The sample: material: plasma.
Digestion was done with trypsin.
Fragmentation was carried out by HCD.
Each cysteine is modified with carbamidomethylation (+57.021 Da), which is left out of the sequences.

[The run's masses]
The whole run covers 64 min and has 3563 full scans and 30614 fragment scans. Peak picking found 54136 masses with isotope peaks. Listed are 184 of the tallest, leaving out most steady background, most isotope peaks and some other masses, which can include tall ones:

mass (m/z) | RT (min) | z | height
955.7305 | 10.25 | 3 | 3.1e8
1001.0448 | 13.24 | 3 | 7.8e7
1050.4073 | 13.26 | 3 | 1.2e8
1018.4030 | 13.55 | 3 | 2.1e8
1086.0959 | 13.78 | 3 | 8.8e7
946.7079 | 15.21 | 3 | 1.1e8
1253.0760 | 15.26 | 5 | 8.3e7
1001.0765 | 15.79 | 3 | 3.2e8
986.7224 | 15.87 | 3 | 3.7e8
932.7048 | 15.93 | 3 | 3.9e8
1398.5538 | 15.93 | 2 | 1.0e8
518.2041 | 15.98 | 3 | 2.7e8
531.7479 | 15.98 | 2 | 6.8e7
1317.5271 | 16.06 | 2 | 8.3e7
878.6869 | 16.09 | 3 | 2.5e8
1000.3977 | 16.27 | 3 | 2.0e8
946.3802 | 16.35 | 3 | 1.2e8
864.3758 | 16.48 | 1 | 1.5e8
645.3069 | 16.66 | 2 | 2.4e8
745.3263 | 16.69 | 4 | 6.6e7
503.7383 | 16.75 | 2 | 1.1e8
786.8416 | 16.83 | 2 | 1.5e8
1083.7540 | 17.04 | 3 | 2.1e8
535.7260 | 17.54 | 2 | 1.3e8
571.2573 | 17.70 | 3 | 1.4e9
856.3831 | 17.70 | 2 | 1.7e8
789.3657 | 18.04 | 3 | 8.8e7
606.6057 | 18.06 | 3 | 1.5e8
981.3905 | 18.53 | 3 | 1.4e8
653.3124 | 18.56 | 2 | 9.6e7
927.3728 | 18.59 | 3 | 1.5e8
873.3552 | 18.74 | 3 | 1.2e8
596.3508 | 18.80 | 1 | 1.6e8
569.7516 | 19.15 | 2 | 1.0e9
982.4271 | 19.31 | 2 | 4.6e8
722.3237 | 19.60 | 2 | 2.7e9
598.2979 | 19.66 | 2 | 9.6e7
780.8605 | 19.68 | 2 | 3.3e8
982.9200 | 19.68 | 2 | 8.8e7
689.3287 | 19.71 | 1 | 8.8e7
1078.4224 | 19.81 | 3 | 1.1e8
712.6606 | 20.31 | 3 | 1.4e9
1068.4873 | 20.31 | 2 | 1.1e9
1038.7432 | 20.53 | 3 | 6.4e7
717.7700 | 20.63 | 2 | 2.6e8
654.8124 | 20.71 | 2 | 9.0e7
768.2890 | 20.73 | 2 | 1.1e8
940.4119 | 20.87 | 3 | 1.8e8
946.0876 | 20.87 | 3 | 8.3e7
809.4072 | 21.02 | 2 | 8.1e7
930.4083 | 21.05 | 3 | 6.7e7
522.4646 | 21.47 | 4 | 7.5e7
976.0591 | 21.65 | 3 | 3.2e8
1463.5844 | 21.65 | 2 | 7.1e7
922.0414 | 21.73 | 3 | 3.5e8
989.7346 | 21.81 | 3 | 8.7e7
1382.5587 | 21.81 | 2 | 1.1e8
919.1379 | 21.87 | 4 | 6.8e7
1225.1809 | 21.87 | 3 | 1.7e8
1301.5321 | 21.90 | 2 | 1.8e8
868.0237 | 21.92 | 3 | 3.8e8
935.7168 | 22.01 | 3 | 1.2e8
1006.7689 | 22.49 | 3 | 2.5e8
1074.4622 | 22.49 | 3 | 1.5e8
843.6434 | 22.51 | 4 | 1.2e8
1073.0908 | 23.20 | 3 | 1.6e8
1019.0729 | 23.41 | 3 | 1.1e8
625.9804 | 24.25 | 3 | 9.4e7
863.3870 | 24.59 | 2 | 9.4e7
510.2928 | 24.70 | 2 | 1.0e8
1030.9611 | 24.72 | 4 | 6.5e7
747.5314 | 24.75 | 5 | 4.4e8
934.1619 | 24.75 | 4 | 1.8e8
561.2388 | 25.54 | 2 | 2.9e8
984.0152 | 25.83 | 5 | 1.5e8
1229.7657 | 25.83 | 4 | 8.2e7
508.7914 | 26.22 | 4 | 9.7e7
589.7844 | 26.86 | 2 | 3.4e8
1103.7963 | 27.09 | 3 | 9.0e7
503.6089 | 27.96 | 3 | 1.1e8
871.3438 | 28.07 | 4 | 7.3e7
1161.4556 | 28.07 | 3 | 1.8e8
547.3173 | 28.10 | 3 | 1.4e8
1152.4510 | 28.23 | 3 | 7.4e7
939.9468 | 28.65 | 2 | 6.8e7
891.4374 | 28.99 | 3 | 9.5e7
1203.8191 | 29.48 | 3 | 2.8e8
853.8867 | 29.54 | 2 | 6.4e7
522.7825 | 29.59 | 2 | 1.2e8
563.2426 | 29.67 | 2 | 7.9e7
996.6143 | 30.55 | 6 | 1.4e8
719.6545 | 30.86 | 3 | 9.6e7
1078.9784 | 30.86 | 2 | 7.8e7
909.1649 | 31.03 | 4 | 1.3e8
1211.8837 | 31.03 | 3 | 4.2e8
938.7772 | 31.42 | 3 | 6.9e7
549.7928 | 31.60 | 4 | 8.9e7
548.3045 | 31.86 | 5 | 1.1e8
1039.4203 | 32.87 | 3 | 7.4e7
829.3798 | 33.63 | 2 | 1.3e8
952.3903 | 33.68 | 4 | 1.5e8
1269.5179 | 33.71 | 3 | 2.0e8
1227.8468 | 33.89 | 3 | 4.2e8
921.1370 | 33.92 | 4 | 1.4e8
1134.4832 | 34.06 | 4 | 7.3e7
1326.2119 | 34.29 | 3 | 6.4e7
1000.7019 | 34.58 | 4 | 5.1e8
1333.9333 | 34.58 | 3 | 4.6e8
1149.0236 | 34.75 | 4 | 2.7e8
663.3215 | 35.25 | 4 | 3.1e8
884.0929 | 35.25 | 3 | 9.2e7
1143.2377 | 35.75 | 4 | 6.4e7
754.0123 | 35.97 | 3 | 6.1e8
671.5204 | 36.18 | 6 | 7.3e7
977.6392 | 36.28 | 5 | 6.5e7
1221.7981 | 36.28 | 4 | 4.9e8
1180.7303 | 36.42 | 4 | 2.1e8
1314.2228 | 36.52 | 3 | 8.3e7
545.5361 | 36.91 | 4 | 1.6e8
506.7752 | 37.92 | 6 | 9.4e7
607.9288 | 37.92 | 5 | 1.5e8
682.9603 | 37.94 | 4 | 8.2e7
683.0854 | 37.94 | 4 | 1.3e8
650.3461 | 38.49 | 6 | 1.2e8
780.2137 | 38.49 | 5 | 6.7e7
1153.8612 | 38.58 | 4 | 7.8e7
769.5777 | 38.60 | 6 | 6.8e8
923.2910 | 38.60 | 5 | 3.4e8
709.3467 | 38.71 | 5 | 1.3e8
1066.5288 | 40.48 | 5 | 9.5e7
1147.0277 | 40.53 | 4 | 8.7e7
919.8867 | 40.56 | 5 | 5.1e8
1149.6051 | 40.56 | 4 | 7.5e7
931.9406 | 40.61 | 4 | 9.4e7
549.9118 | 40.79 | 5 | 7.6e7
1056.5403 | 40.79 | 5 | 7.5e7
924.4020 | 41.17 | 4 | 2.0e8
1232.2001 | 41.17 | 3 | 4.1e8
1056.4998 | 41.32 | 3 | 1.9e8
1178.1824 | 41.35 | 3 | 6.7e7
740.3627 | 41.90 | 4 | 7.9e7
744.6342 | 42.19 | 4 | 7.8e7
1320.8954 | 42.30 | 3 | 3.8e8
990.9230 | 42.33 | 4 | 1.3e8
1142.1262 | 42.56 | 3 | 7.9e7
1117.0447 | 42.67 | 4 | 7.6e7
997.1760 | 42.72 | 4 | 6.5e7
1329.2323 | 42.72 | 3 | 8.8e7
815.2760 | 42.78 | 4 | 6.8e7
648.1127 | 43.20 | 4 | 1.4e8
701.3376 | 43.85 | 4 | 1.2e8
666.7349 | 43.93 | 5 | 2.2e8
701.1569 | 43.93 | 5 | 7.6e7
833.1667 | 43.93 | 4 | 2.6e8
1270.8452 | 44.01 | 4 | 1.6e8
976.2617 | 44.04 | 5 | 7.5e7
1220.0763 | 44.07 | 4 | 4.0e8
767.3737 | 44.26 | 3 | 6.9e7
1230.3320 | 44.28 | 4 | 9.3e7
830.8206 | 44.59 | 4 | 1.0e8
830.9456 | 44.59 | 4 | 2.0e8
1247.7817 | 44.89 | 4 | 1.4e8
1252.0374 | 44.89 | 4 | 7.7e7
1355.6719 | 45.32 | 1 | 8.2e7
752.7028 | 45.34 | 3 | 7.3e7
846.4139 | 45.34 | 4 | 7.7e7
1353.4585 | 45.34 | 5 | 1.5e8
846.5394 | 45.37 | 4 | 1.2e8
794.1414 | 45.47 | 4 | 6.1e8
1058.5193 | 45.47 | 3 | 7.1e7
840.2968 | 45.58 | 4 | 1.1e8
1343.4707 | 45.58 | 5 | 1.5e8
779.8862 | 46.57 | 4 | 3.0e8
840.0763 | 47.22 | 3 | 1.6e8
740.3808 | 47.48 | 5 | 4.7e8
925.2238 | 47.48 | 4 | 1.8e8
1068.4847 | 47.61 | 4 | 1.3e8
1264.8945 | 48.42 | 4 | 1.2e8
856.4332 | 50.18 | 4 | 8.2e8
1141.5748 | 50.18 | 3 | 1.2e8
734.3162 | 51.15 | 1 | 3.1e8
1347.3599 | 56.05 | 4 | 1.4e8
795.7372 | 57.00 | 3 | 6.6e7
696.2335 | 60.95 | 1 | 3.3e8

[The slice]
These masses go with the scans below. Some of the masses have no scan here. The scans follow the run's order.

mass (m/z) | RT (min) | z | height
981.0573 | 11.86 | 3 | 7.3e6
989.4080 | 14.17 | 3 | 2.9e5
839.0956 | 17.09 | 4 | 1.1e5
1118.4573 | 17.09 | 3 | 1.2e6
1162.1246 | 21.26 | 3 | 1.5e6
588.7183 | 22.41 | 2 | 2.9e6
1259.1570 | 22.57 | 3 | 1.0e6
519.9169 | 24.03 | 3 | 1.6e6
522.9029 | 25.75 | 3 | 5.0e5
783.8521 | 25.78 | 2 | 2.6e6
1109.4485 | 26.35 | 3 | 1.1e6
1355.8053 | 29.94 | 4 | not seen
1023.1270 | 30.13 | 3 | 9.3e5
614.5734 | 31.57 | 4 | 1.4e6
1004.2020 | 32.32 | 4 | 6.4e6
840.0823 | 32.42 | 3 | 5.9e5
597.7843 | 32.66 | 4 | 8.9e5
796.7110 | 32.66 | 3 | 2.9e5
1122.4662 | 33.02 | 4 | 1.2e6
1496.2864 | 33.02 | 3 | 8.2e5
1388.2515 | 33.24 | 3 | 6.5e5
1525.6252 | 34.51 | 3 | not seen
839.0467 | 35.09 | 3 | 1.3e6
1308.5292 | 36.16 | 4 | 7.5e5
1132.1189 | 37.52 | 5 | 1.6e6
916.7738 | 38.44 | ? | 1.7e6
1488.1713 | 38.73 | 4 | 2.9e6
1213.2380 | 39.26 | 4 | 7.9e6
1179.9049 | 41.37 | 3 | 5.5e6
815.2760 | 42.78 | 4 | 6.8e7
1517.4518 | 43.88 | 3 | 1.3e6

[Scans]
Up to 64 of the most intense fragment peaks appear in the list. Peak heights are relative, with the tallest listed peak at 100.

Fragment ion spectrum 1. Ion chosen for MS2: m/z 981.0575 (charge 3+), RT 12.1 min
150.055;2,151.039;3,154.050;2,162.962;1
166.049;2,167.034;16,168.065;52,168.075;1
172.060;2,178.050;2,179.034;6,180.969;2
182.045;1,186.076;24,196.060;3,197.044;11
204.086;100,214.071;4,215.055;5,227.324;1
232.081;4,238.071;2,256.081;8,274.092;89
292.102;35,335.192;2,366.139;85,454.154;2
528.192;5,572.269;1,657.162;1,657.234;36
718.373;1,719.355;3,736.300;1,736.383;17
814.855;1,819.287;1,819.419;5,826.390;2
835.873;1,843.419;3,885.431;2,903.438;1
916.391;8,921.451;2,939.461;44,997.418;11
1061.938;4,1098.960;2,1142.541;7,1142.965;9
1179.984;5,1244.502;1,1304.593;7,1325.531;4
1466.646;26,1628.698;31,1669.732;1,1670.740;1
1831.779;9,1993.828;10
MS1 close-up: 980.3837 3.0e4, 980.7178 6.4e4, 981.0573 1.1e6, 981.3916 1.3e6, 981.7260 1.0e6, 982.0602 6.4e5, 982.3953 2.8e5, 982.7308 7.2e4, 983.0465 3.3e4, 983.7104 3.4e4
Peak labels: none made
Possible peptides: no confident match

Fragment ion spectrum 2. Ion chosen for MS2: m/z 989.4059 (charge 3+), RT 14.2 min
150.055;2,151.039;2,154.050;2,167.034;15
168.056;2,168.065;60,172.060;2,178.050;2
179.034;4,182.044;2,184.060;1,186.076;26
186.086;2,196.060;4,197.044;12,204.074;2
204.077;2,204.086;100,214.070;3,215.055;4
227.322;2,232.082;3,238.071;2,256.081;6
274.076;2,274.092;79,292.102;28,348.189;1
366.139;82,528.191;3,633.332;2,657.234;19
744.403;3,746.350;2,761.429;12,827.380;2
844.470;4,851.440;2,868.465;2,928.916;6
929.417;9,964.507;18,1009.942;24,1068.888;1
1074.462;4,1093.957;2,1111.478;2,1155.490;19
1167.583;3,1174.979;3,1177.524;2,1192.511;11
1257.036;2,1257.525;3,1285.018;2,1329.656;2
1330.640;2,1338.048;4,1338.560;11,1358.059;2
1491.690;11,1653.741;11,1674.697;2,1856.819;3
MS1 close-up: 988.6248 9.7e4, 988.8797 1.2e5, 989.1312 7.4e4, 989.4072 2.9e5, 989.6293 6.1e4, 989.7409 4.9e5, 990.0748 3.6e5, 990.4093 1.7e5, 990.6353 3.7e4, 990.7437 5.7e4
Peak labels: 851.440 y8, 348.189 b3, 633.332 b6, 168.065 oxonium HexNAc-2H2O, 186.076 oxonium HexNAc-H2O, 204.086 oxonium HexNAc, 274.092 oxonium NeuAc-H2O, 292.102 oxonium NeuAc, 366.139 oxonium HexHexNAc, 528.191 oxonium Hex2HexNAc, 657.234 oxonium HexHexNAcNeuAc, 928.916 Y5++, 964.507 Y0, 1167.583 Y1, 1856.819 Y5, 186.086 int. AN, 929.417 Y5++ 13C
Possible peptides:
- LSFPSTAN(+2001.69)K [strong]

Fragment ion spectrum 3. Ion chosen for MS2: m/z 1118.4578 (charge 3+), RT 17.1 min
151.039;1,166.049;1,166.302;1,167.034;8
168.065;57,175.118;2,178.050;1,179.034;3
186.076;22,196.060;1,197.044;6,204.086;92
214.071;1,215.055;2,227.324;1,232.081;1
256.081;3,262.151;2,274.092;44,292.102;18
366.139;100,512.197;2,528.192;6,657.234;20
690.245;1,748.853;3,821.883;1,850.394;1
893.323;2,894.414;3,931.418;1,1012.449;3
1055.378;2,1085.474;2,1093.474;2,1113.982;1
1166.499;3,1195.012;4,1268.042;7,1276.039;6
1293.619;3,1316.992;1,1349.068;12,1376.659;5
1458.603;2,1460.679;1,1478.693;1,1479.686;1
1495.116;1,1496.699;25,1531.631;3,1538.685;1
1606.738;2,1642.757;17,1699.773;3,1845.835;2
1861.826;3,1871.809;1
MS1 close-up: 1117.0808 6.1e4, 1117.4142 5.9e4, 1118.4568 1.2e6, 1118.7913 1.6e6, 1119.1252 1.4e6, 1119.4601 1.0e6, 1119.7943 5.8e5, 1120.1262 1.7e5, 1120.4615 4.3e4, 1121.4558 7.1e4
Peak labels: 175.118 y1, 262.151 y2, 894.414 y8, 168.065 oxonium HexNAc-2H2O, 186.076 oxonium HexNAc-H2O, 204.086 oxonium HexNAc, 274.092 oxonium NeuAc-H2O, 292.102 oxonium NeuAc, 366.139 oxonium HexHexNAc, 512.197 oxonium HexHexNAcFuc, 528.192 oxonium Hex2HexNAc, 657.234 oxonium HexHexNAcNeuAc, 748.853 Y1++, 821.883 Y1+Fuc++, 850.394 Y2++, 931.418 Y3++, 1012.449 Y4++, 1093.474 Y5++, 1293.619 Y0, 1496.699 Y1, 1642.757 Y1+Fuc, 1699.773 Y2, 1845.835 Y2+Fuc, 1861.826 Y3
Possible peptides:
- VSN(+2059.73)VSCQASVSR [strong]

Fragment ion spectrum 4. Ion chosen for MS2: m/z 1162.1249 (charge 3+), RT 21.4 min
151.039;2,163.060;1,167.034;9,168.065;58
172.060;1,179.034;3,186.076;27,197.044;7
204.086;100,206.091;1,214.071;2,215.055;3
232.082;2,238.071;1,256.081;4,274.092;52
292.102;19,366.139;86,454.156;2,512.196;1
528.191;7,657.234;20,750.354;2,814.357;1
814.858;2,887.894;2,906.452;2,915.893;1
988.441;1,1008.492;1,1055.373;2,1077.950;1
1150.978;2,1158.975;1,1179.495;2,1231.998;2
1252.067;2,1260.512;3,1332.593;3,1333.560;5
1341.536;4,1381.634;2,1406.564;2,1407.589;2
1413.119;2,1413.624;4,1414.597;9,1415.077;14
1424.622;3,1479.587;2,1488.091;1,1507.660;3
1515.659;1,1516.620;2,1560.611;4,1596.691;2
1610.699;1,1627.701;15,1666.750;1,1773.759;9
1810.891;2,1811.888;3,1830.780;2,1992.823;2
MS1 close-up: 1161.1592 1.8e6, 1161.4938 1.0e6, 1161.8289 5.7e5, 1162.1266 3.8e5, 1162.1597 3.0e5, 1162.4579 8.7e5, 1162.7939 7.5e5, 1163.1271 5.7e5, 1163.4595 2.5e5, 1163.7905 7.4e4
Peak labels: none made
Possible peptides: no peptide assigned

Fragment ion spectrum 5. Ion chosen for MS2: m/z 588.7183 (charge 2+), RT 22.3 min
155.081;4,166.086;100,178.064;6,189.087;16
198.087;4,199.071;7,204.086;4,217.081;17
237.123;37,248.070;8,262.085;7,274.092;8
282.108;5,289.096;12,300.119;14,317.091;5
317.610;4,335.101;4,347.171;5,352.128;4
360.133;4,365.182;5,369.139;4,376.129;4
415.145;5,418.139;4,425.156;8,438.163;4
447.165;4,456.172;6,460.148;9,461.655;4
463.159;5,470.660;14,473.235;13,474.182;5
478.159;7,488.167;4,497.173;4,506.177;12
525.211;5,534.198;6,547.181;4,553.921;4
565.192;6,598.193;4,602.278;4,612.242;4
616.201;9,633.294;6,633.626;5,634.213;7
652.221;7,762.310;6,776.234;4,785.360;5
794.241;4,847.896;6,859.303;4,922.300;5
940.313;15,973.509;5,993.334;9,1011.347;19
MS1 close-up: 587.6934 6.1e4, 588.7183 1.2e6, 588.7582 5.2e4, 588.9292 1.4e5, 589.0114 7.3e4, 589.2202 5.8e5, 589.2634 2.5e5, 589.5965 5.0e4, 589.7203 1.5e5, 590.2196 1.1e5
Peak labels: 166.086 y1, 237.123 y2, 365.182 y3, 525.211 y4, 612.242 y5, 859.303 y7, 217.081 b2, 478.159 b4, 565.192 b5, 652.221 b6, 940.313 b8, 1011.347 b9, 347.171 y3-H2O, 199.071 b2-H2O, 300.119 b3-H2O, 460.148 b4-H2O, 547.181 b5-H2O, 634.213 b6-H2O, 794.241 b7-H2O, 922.300 b8-H2O, 993.334 b9-H2O, 189.087 a2, 248.070 int. CS, 262.085 int. TC, 289.096 int. CQ, 317.091 int. CSS-H2O, 335.101 int. CSS, 360.133 int. CQA, 376.129 int. SCQ, 447.165 int. SCQA, 463.159 int. SSCQ
Possible peptides:
- DTTCSSCQAF [very strong]

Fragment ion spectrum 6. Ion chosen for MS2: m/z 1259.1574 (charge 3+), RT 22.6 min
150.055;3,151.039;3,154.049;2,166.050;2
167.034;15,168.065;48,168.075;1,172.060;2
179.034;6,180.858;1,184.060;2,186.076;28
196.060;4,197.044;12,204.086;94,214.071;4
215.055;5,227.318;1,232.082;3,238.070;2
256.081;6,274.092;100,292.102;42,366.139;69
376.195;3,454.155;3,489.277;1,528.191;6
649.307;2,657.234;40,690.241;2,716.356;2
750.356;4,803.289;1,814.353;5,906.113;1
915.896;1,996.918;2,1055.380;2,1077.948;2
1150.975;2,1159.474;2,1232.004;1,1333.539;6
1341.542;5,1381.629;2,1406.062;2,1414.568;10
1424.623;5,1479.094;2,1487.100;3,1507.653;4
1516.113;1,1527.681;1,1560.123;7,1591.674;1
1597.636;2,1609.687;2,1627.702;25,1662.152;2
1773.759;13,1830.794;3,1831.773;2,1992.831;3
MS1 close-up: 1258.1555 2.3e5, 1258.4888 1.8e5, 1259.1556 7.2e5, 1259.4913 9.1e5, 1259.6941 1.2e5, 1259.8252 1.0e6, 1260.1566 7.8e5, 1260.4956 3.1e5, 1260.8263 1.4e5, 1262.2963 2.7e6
Peak labels: none made
Possible peptides: no peptide assigned

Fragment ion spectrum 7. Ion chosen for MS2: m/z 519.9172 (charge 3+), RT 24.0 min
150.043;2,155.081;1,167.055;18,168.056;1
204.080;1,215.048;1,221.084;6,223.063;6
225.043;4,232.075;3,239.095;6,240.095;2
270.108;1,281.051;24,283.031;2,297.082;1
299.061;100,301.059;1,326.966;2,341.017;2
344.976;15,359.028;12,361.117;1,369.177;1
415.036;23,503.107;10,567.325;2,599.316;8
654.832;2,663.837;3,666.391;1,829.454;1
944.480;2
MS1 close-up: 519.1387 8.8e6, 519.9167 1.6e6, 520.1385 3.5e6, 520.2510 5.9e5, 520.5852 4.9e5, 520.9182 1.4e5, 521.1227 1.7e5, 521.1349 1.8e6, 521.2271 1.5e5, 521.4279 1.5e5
Peak labels: 567.325 y4, 666.391 y5, 829.454 y6, 944.480 y7, 599.316 y10++, 663.837 y11++, 232.075 b2, 361.117 b3, 654.832 y11-H2O++, 204.080 a2
Possible peptides:
- ACEPGVDYVYKTR [strong]

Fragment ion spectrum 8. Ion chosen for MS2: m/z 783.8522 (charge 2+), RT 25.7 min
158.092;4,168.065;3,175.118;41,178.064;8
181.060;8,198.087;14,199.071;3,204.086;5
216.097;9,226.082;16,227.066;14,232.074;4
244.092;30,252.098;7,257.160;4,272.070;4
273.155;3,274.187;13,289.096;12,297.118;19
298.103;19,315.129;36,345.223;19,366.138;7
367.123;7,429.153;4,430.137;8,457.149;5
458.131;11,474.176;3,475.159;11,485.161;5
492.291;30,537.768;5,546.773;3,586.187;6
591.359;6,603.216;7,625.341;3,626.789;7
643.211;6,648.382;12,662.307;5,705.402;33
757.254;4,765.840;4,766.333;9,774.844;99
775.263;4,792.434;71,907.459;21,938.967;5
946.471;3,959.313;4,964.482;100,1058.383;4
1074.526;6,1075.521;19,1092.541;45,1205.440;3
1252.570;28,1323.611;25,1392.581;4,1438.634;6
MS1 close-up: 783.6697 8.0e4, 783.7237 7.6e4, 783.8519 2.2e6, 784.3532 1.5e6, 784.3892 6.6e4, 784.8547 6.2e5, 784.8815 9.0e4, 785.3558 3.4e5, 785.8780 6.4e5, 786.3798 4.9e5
Peak labels: 175.118 y1, 274.187 y2, 345.223 y3, 492.291 y4, 591.359 y5, 648.382 y6, 705.402 y7, 792.434 y8, 907.459 y9, 964.482 y10, 1092.541 y11, 546.773 y11++, 1252.570 y12, 626.789 y12++, 1323.611 y13, 662.307 y13++, 1438.634 y14, 244.092 b2, 315.129 b3, 475.159 b4, 603.216 b5, 775.263 b7, 1392.581 b14, 158.092 y1-NH3, 257.160 y2-NH3, 946.471 y10-H2O, 1074.526 y11-H2O, 1075.521 y11-NH3, 537.768 y11-H2O++, 226.082 b2-H2O, 227.066 b2-NH3, 297.118 b3-H2O, 298.103 b3-NH3, 457.149 b4-H2O, 458.131 b4-NH3, 586.187 b5-NH3, 643.211 b6-NH3, 757.254 b7-H2O, 959.313 b10-NH3, 1058.383 b11-NH3, 1205.440 b12-NH3, 216.097 a2, 774.844 precursor-H2O++, 232.074 int. AC, 289.096 int. CQ
Possible peptides:
- QDACQGDSGGVFAVR [very strong]

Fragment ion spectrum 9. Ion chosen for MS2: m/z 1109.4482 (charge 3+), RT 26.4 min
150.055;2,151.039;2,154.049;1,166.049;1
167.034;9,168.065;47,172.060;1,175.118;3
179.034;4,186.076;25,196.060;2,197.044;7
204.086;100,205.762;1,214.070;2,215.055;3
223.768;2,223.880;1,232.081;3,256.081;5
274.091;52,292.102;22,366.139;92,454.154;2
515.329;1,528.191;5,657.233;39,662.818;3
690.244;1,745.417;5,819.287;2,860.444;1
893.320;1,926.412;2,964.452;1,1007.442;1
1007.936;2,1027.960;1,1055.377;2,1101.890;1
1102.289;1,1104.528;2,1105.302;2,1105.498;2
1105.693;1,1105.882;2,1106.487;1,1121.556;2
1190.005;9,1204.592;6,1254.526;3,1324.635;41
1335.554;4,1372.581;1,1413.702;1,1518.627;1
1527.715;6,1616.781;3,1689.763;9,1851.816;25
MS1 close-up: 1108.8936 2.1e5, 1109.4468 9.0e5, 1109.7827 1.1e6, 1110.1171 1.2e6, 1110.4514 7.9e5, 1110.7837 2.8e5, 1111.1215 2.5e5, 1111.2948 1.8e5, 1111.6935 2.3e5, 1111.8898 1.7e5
Peak labels: 175.118 y1, 515.329 y4, 745.417 y6, 860.444 y7, 168.065 oxonium HexNAc-2H2O, 186.076 oxonium HexNAc-H2O, 204.086 oxonium HexNAc, 274.091 oxonium NeuAc-H2O, 292.102 oxonium NeuAc, 366.139 oxonium HexHexNAc, 528.191 oxonium Hex2HexNAc, 657.233 oxonium HexHexNAcNeuAc, 662.818 Y1++, 926.412 Y4++, 1007.442 Y5++, 1121.556 Y0, 1324.635 Y1, 1527.715 Y2, 1689.763 Y3, 1851.816 Y4, 1007.936 Y5++ 13C
Possible peptides:
- FN(+2204.77)DTEVLQR [strong]

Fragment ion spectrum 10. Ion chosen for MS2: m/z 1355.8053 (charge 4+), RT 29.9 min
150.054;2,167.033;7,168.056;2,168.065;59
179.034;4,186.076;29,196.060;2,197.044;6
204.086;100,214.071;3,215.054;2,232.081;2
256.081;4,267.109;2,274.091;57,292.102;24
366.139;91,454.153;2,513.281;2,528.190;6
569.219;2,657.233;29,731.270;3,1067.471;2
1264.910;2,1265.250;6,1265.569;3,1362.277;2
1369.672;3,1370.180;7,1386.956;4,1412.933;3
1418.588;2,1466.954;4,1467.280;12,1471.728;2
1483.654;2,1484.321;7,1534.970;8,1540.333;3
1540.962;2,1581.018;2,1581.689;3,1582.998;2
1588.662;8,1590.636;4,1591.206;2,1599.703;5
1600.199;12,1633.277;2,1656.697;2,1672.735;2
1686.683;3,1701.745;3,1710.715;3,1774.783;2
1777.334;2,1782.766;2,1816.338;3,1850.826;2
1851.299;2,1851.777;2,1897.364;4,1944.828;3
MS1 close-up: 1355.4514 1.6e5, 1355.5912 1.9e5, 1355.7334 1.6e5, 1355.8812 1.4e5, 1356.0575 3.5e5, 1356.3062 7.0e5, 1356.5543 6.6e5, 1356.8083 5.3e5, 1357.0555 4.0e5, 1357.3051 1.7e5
Peak labels: none made
Possible peptides: unassigned

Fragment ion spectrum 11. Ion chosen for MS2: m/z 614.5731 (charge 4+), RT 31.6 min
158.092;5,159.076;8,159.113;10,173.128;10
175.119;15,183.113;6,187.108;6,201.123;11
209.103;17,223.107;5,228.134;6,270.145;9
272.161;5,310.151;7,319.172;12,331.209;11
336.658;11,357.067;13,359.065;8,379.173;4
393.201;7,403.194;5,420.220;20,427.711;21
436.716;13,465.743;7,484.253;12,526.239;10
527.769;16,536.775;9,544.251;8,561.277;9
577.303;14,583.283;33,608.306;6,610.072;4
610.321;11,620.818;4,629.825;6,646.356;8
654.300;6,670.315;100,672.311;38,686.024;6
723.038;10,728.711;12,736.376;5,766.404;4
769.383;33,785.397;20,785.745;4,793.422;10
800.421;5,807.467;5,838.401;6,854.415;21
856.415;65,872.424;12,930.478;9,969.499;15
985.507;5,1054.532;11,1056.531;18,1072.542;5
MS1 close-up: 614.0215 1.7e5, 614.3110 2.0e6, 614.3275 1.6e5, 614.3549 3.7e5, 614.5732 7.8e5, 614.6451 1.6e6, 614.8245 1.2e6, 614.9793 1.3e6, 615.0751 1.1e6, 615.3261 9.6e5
Peak labels: 175.119 y1, 331.209 y3, 646.356 y6, 793.422 y7, 930.478 y8, 465.743 y8++, 736.376 y13++, 800.421 y14++, 686.024 y18+++, 728.711 y19+++, 766.404 y20+++, 159.076 b2, 272.161 b3, 158.092 y1-NH3, 484.253 b9-NH3++, 1054.532 b19-NH3++, 610.072 precursor-H2O++++, 610.321 precursor-NH3++++
Possible peptides:
- TGLQEVEVKAAVYHHFISDGVR [strong]
Likely also present: AHTSFQISLSVSYTGSR, 3+, precursor 614.31. Ions: 209.103 b2, 310.151 b3, 319.172 y3, 420.220 y4, 544.251 b5, 583.283 y5, 670.315 y6, 672.311 b6, 769.383 y7, 785.397 b7, 856.415 y8, 872.424 b8, 969.499 y9, 985.507 b9, 1056.531 y10, 1072.542 b10

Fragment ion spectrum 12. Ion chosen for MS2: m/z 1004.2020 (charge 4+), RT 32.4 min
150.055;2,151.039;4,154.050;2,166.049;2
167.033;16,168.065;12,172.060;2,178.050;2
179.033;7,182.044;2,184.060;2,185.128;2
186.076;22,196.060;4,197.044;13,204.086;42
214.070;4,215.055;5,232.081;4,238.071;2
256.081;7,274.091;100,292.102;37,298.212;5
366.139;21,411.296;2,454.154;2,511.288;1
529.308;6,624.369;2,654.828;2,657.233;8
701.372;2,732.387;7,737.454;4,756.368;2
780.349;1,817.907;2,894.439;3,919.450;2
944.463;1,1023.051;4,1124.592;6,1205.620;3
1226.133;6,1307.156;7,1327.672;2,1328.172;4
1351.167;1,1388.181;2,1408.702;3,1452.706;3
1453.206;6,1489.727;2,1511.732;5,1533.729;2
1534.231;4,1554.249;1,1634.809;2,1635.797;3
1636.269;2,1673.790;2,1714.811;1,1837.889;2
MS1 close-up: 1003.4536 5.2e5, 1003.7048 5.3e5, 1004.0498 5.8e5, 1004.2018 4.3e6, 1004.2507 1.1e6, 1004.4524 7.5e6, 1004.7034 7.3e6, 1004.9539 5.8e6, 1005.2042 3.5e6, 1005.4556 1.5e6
Peak labels: none made
Possible peptides: not identified

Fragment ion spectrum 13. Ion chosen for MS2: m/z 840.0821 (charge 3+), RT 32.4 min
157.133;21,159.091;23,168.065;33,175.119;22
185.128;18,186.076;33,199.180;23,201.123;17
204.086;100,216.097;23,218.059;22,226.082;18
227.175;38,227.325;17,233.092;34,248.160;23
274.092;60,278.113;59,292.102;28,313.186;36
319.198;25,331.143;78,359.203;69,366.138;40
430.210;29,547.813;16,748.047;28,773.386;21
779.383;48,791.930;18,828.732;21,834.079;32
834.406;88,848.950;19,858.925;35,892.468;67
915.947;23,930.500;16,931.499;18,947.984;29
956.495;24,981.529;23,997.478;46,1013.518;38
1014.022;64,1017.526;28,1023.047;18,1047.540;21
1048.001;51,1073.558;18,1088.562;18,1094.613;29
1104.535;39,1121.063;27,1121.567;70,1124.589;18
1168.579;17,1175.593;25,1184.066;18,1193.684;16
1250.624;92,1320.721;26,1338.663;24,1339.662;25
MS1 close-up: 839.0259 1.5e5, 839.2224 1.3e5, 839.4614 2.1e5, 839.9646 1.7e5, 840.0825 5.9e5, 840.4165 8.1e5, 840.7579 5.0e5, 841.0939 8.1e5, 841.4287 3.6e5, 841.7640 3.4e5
Peak labels: 248.160 y2, 319.198 y3, 981.529 y8, 1094.613 y9, 547.813 y9++, 1193.684 y10, 791.930 y13++, 848.950 y14++, 892.468 y15++, 956.495 y16++, 1013.518 y17++, 1121.063 y19++, 278.113 b2, 947.984 y16-NH3++, 834.079 precursor-H2O+++, 834.406 precursor-NH3+++, 1014.022 y17++ 13C, 1121.567 y19++ 13C
Possible peptides:
- YNSQNQSNNQFVLYRITEATK [very strong]

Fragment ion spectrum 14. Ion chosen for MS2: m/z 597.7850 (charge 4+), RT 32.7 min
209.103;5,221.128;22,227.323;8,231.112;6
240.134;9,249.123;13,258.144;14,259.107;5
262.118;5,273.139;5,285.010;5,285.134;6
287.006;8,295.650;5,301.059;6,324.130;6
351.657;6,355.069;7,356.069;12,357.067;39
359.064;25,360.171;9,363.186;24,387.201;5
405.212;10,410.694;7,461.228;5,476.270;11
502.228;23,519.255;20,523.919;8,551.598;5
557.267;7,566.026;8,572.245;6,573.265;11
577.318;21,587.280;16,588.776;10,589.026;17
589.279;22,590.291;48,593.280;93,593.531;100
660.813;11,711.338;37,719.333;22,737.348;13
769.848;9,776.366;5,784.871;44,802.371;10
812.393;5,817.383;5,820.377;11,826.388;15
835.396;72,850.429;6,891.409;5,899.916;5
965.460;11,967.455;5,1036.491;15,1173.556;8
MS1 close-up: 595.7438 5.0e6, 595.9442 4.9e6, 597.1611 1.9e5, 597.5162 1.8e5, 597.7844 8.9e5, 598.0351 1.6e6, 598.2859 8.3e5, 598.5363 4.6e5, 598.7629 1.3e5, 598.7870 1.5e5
Peak labels: 363.186 y3, 476.270 y4, 577.318 y5, 737.348 y6, 850.429 y7, 965.460 y8, 1036.491 y9, 1173.556 y10, 587.280 y10++, 660.813 y11++, 711.338 y12++, 784.871 y13++, 835.396 y14++, 557.267 y14+++, 899.916 y15++, 258.144 b2, 405.212 b3, 519.255 b4, 590.291 b5, 295.650 b5++, 719.333 b6, 360.171 b6++, 820.377 b7, 410.694 b7++, 967.455 b8, 769.848 b13++, 826.388 b14++, 776.366 y13-NH3++, 891.409 y15-NH3++, 240.134 b2-H2O, 387.201 b3-H2O, 502.228 b4-NH3, 573.265 b5-NH3, 351.657 b6-NH3++, 802.371 b7-H2O, 817.383 b14-H2O++, 593.280 precursor-H2O++++, 593.531 precursor-NH3++++, 209.103 int. HA, 221.128 int. TF-CO, 231.112 int. TF-H2O, 249.123 int. TF, 262.118 int. FN, 285.134 int. FH, 324.130 int. HAD
Possible peptides:
- KEFNAETFTFHADICTLSEK [very strong]

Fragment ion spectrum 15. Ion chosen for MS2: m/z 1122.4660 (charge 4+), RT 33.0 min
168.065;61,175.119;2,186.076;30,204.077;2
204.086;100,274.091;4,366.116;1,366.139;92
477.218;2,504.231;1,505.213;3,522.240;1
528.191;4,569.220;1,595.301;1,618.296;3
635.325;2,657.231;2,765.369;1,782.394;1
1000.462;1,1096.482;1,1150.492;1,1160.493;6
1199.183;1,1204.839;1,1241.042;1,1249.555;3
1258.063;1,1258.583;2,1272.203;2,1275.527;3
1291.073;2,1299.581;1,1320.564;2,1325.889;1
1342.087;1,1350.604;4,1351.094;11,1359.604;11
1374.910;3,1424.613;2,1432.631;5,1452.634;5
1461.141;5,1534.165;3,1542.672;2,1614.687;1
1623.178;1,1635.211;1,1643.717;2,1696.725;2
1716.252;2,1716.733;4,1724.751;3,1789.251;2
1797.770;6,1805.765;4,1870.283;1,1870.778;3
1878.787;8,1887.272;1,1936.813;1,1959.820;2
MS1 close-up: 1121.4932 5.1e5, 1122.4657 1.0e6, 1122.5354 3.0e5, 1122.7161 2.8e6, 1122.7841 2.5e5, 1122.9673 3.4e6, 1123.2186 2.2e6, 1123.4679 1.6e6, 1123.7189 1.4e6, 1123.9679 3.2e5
Peak labels: 175.119 y1, 595.301 y4, 1000.462 y8, 1160.493 y9, 1275.527 y10, 522.240 b4, 635.325 b5, 782.394 b6, 504.231 b4-H2O, 505.213 b4-NH3, 618.296 b5-NH3, 765.369 b6-NH3, 168.065 oxonium HexNAc-2H2O, 186.076 oxonium HexNAc-H2O, 204.086 oxonium HexNAc, 366.139 oxonium HexHexNAc, 528.191 oxonium Hex2HexNAc, 1258.063 Y0++, 1359.604 Y1++, 1432.631 Y1+Fuc++, 1461.141 Y2++, 1534.165 Y2+Fuc++, 1623.178 Y4++
Possible peptides:
- QQQHLFGSNVTDCSGNFCLFR with an N-glycan of about 1972 Da, composition not settled [strong]

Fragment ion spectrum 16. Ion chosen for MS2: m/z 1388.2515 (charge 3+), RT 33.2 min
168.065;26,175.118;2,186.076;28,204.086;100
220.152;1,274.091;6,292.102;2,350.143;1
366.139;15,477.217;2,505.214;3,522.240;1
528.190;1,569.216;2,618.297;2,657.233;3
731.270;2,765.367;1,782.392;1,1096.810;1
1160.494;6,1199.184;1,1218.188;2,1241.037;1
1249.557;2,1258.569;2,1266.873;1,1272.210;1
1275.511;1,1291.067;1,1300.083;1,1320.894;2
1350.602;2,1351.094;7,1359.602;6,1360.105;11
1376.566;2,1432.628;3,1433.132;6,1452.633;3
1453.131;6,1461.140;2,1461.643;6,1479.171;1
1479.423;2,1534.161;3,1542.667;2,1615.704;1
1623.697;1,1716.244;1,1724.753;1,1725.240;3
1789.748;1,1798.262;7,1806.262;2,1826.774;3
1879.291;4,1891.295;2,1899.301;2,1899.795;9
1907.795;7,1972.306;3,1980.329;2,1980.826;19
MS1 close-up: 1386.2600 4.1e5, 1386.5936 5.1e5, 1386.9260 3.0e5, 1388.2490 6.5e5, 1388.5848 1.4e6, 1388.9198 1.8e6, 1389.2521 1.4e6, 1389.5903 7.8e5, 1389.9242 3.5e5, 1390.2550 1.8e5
Peak labels: 175.118 y1, 1160.494 y9, 1275.511 y10, 1376.566 y11, 522.240 b4, 782.392 b6, 505.214 b4-NH3, 618.297 b5-NH3, 765.367 b6-NH3, 168.065 oxonium HexNAc-2H2O, 186.076 oxonium HexNAc-H2O, 204.086 oxonium HexNAc, 366.139 oxonium HexHexNAc, 528.190 oxonium Hex2HexNAc, 1359.602 Y1++, 1432.628 Y1+Fuc++, 1461.140 Y2++, 1534.161 Y2+Fuc++, 1360.105 Y1++ 13C, 1433.132 Y1+Fuc++ 13C, 1461.643 Y2++ 13C
Possible peptides:
- QQQHLFGSNVTDCSGNFCLFR, glycosylated (about 1648 Da of glycan, composition uncertain) [strong]

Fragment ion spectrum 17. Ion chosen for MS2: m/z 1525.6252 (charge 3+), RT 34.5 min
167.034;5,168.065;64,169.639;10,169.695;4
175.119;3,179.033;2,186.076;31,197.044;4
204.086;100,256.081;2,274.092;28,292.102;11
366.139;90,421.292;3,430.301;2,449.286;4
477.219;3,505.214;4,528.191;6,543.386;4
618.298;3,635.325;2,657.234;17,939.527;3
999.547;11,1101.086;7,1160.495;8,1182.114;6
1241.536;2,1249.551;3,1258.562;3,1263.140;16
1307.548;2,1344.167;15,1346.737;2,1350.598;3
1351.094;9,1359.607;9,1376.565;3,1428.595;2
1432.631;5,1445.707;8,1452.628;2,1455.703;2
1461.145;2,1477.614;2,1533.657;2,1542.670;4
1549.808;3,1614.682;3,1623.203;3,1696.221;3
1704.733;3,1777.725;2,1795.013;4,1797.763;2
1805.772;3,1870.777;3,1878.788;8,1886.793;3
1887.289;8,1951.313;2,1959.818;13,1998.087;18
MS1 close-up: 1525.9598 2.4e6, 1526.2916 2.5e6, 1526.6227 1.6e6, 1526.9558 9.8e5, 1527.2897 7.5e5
Peak labels: 175.119 y1, 1160.495 y9, 1376.565 y11, 635.325 b5, 505.214 b4-NH3, 618.298 b5-NH3, 168.065 oxonium HexNAc-2H2O, 186.076 oxonium HexNAc-H2O, 204.086 oxonium HexNAc, 274.092 oxonium NeuAc-H2O, 292.102 oxonium NeuAc, 366.139 oxonium HexHexNAc, 528.191 oxonium Hex2HexNAc, 657.234 oxonium HexHexNAcNeuAc, 1359.607 Y1++, 1432.631 Y1+Fuc++, 1461.145 Y2++, 1623.203 Y4++
Possible peptides:
- QQQHLFGSNVTDCSGNFCLFR plus an N-glycan of composition HexNAc4Hex5Fuc1NeuAc1 (+2059.735 Da), site not determined [strong]

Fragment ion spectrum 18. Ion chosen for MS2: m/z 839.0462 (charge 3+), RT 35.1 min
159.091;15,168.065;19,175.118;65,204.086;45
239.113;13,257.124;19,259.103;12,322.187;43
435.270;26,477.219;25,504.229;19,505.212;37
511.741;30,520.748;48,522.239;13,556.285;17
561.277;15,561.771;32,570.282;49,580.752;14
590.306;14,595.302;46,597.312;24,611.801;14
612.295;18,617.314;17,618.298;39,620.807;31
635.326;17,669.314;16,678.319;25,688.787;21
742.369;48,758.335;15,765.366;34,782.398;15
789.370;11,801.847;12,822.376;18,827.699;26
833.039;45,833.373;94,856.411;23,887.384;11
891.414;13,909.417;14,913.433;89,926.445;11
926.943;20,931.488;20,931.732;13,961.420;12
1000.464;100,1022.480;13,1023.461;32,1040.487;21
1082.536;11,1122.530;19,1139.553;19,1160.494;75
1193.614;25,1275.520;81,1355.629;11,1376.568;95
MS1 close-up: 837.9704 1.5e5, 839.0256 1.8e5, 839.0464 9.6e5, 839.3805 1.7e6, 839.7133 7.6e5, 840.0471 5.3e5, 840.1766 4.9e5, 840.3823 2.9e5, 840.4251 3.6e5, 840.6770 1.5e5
Peak labels: 175.118 y1, 322.187 y2, 435.270 y3, 595.302 y4, 742.369 y5, 856.411 y6, 913.433 y7, 1000.464 y8, 1160.494 y9, 580.752 y9++, 1275.520 y10, 1376.568 y11, 688.787 y11++, 257.124 b2, 522.239 b4, 635.326 b5, 782.398 b6, 926.445 b8, 1040.487 b9, 520.748 b9++, 1139.553 b10, 570.282 b10++, 620.807 b11++, 1355.629 b12, 678.319 b12++, 758.335 b13++, 801.847 b14++, 887.384 b16++, 239.113 b2-H2O, 504.229 b4-H2O, 505.212 b4-NH3, 617.314 b5-H2O, 618.298 b5-NH3, 765.366 b6-NH3, 909.417 b8-NH3, 1022.480 b9-H2O, 1023.461 b9-NH3, 511.741 b9-H2O++, 1122.530 b10-NH3, 561.277 b10-H2O++, 561.771 b10-NH3++, 611.801 b11-H2O++, 612.295 b11-NH3++, 669.314 b12-H2O++, 833.039 precursor-H2O+++, 833.373 precursor-NH3+++, 259.103 int. GSN
Possible peptides:
- QQQHLFGSNVTDCSGNFCLFR [very strong]

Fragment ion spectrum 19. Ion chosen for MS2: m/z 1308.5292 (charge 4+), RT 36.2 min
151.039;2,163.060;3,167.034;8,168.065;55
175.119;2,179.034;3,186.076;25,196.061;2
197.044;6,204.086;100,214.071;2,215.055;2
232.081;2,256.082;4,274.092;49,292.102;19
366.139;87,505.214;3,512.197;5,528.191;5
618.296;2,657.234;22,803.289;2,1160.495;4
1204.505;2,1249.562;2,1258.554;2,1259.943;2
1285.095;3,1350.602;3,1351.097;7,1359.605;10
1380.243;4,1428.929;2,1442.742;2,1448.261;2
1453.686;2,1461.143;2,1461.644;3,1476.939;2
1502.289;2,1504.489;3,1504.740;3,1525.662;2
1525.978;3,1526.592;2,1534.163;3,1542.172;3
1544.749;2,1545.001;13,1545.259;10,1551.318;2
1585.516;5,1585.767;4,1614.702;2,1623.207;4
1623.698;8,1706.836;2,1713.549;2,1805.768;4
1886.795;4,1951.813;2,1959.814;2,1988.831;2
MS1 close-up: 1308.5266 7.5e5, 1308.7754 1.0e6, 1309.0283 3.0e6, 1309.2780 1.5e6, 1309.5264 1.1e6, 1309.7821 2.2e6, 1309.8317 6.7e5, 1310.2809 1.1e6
Peak labels: none made
Possible peptides: no peptide assigned

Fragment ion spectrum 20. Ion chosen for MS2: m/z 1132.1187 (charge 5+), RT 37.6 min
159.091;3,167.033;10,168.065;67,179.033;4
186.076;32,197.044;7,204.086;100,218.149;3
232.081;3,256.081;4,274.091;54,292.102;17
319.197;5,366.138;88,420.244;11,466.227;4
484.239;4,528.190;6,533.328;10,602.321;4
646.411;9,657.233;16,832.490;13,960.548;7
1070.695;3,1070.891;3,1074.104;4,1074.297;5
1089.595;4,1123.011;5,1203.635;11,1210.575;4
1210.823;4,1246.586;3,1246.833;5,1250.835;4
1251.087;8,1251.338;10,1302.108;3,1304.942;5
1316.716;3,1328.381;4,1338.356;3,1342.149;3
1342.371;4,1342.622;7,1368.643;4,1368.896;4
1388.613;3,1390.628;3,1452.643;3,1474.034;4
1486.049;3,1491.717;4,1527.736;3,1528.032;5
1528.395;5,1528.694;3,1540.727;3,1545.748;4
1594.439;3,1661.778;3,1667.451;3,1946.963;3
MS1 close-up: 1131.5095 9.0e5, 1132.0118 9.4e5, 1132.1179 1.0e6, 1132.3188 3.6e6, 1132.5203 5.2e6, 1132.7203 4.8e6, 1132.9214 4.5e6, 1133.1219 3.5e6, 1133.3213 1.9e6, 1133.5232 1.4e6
Peak labels: none made
Possible peptides: no reliable match

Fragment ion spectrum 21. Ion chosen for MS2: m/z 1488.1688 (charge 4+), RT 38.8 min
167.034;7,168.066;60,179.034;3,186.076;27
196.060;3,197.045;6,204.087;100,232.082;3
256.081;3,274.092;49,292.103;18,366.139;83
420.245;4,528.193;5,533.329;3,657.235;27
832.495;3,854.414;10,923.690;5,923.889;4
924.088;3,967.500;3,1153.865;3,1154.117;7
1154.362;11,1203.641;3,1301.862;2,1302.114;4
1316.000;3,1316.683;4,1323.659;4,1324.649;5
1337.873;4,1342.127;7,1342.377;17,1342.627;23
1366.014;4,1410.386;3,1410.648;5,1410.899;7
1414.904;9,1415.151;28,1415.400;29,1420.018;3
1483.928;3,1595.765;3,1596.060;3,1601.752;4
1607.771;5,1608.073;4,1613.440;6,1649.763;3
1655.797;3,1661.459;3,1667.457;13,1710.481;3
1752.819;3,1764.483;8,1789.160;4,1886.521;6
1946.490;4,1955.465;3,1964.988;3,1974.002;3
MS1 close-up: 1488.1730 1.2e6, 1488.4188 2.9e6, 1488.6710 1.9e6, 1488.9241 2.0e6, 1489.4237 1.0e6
Peak labels: none made
Possible peptides: no confident match

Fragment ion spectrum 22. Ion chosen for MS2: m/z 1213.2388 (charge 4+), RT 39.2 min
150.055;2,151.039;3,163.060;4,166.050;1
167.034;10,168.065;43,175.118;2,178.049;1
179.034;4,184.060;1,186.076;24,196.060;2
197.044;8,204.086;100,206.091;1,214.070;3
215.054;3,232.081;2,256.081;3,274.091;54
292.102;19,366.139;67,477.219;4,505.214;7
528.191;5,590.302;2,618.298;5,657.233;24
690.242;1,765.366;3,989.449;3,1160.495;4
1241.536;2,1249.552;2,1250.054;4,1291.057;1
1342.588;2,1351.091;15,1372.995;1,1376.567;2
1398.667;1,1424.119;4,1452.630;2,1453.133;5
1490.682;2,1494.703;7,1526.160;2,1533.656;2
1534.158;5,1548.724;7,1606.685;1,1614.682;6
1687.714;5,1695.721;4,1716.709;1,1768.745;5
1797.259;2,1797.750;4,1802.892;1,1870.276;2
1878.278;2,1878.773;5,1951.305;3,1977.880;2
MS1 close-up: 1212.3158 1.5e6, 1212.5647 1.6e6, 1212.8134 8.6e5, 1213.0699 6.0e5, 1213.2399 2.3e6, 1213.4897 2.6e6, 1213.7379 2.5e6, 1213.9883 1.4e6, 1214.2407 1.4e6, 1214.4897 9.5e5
Peak labels: none made
Possible peptides: no reliable match

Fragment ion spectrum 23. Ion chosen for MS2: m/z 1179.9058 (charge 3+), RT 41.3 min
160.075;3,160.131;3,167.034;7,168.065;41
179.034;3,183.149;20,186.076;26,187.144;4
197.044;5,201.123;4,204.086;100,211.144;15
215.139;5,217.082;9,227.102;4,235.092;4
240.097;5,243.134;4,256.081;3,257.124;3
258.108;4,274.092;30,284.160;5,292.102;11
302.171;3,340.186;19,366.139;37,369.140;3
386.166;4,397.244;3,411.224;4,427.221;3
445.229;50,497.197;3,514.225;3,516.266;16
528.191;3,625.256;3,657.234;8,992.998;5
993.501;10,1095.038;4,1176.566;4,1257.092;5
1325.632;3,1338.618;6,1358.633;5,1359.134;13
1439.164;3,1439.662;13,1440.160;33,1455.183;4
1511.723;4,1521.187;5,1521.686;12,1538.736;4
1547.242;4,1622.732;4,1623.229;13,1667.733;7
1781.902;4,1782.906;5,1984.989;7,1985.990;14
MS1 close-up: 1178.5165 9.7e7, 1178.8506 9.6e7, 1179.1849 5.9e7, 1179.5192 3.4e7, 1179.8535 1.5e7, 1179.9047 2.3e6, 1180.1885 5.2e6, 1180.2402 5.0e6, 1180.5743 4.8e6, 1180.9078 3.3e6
Peak labels: 235.092 y2, 445.229 y4, 516.266 y5, 215.139 b2, 302.171 b3, 217.082 y2-H2O, 427.221 y4-H2O, 284.160 b3-H2O, 397.244 b4-H2O, 187.144 a2
Possible peptides:
- TLSLPELEQQQEQQQEQQQEQVQMLAPLES [weak]

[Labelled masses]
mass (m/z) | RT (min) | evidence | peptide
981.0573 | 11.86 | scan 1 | no label
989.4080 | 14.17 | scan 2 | LSFPSTAN(+2001.69)K
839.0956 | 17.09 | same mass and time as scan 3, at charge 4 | VSN(+2059.73)VSCQASVSR
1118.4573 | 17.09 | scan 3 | VSN(+2059.73)VSCQASVSR
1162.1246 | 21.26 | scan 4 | no label
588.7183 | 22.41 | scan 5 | DTTCSSCQAF
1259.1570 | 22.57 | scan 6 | no label
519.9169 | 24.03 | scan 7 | ACEPGVDYVYKTR
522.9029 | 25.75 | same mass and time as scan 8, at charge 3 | QDACQGDSGGVFAVR
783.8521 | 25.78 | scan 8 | QDACQGDSGGVFAVR
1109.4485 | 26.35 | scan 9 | FN(+2204.77)DTEVLQR
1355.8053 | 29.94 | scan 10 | no label
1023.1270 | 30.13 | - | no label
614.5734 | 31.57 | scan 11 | TGLQEVEVKAAVYHHFISDGVR
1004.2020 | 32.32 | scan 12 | no label
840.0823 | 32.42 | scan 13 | YNSQNQSNNQFVLYRITEATK
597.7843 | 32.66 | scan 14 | KEFNAETFTFHADICTLSEK
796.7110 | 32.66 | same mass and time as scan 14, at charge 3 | KEFNAETFTFHADICTLSEK
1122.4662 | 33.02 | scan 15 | QQQHLFGSNVTDCSGNFCLFR carrying about 1972 Da of N-glycan of unsettled composition
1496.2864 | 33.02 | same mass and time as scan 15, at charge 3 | QQQHLFGSNVTDCSGNFCLFR with an N-glycan of about 1972 Da, composition not settled
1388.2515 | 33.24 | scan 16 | QQQHLFGSNVTDCSGNFCLFR carrying about 1648 Da of N-glycan of unsettled composition
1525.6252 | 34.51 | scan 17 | QQQHLFGSNVTDCSGNFCLFR with an N-glycan of composition HexNAc4Hex5Fuc1NeuAc1 (+2059.735 Da) (unlocalised)
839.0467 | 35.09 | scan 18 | QQQHLFGSNVTDCSGNFCLFR
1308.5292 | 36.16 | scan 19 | no label
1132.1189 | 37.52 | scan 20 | no label
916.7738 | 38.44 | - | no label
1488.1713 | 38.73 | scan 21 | no label
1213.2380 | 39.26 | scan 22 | no label
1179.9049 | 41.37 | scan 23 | TLSLPELEQQQEQQQEQQQEQVQMLAPLES (uncertain)
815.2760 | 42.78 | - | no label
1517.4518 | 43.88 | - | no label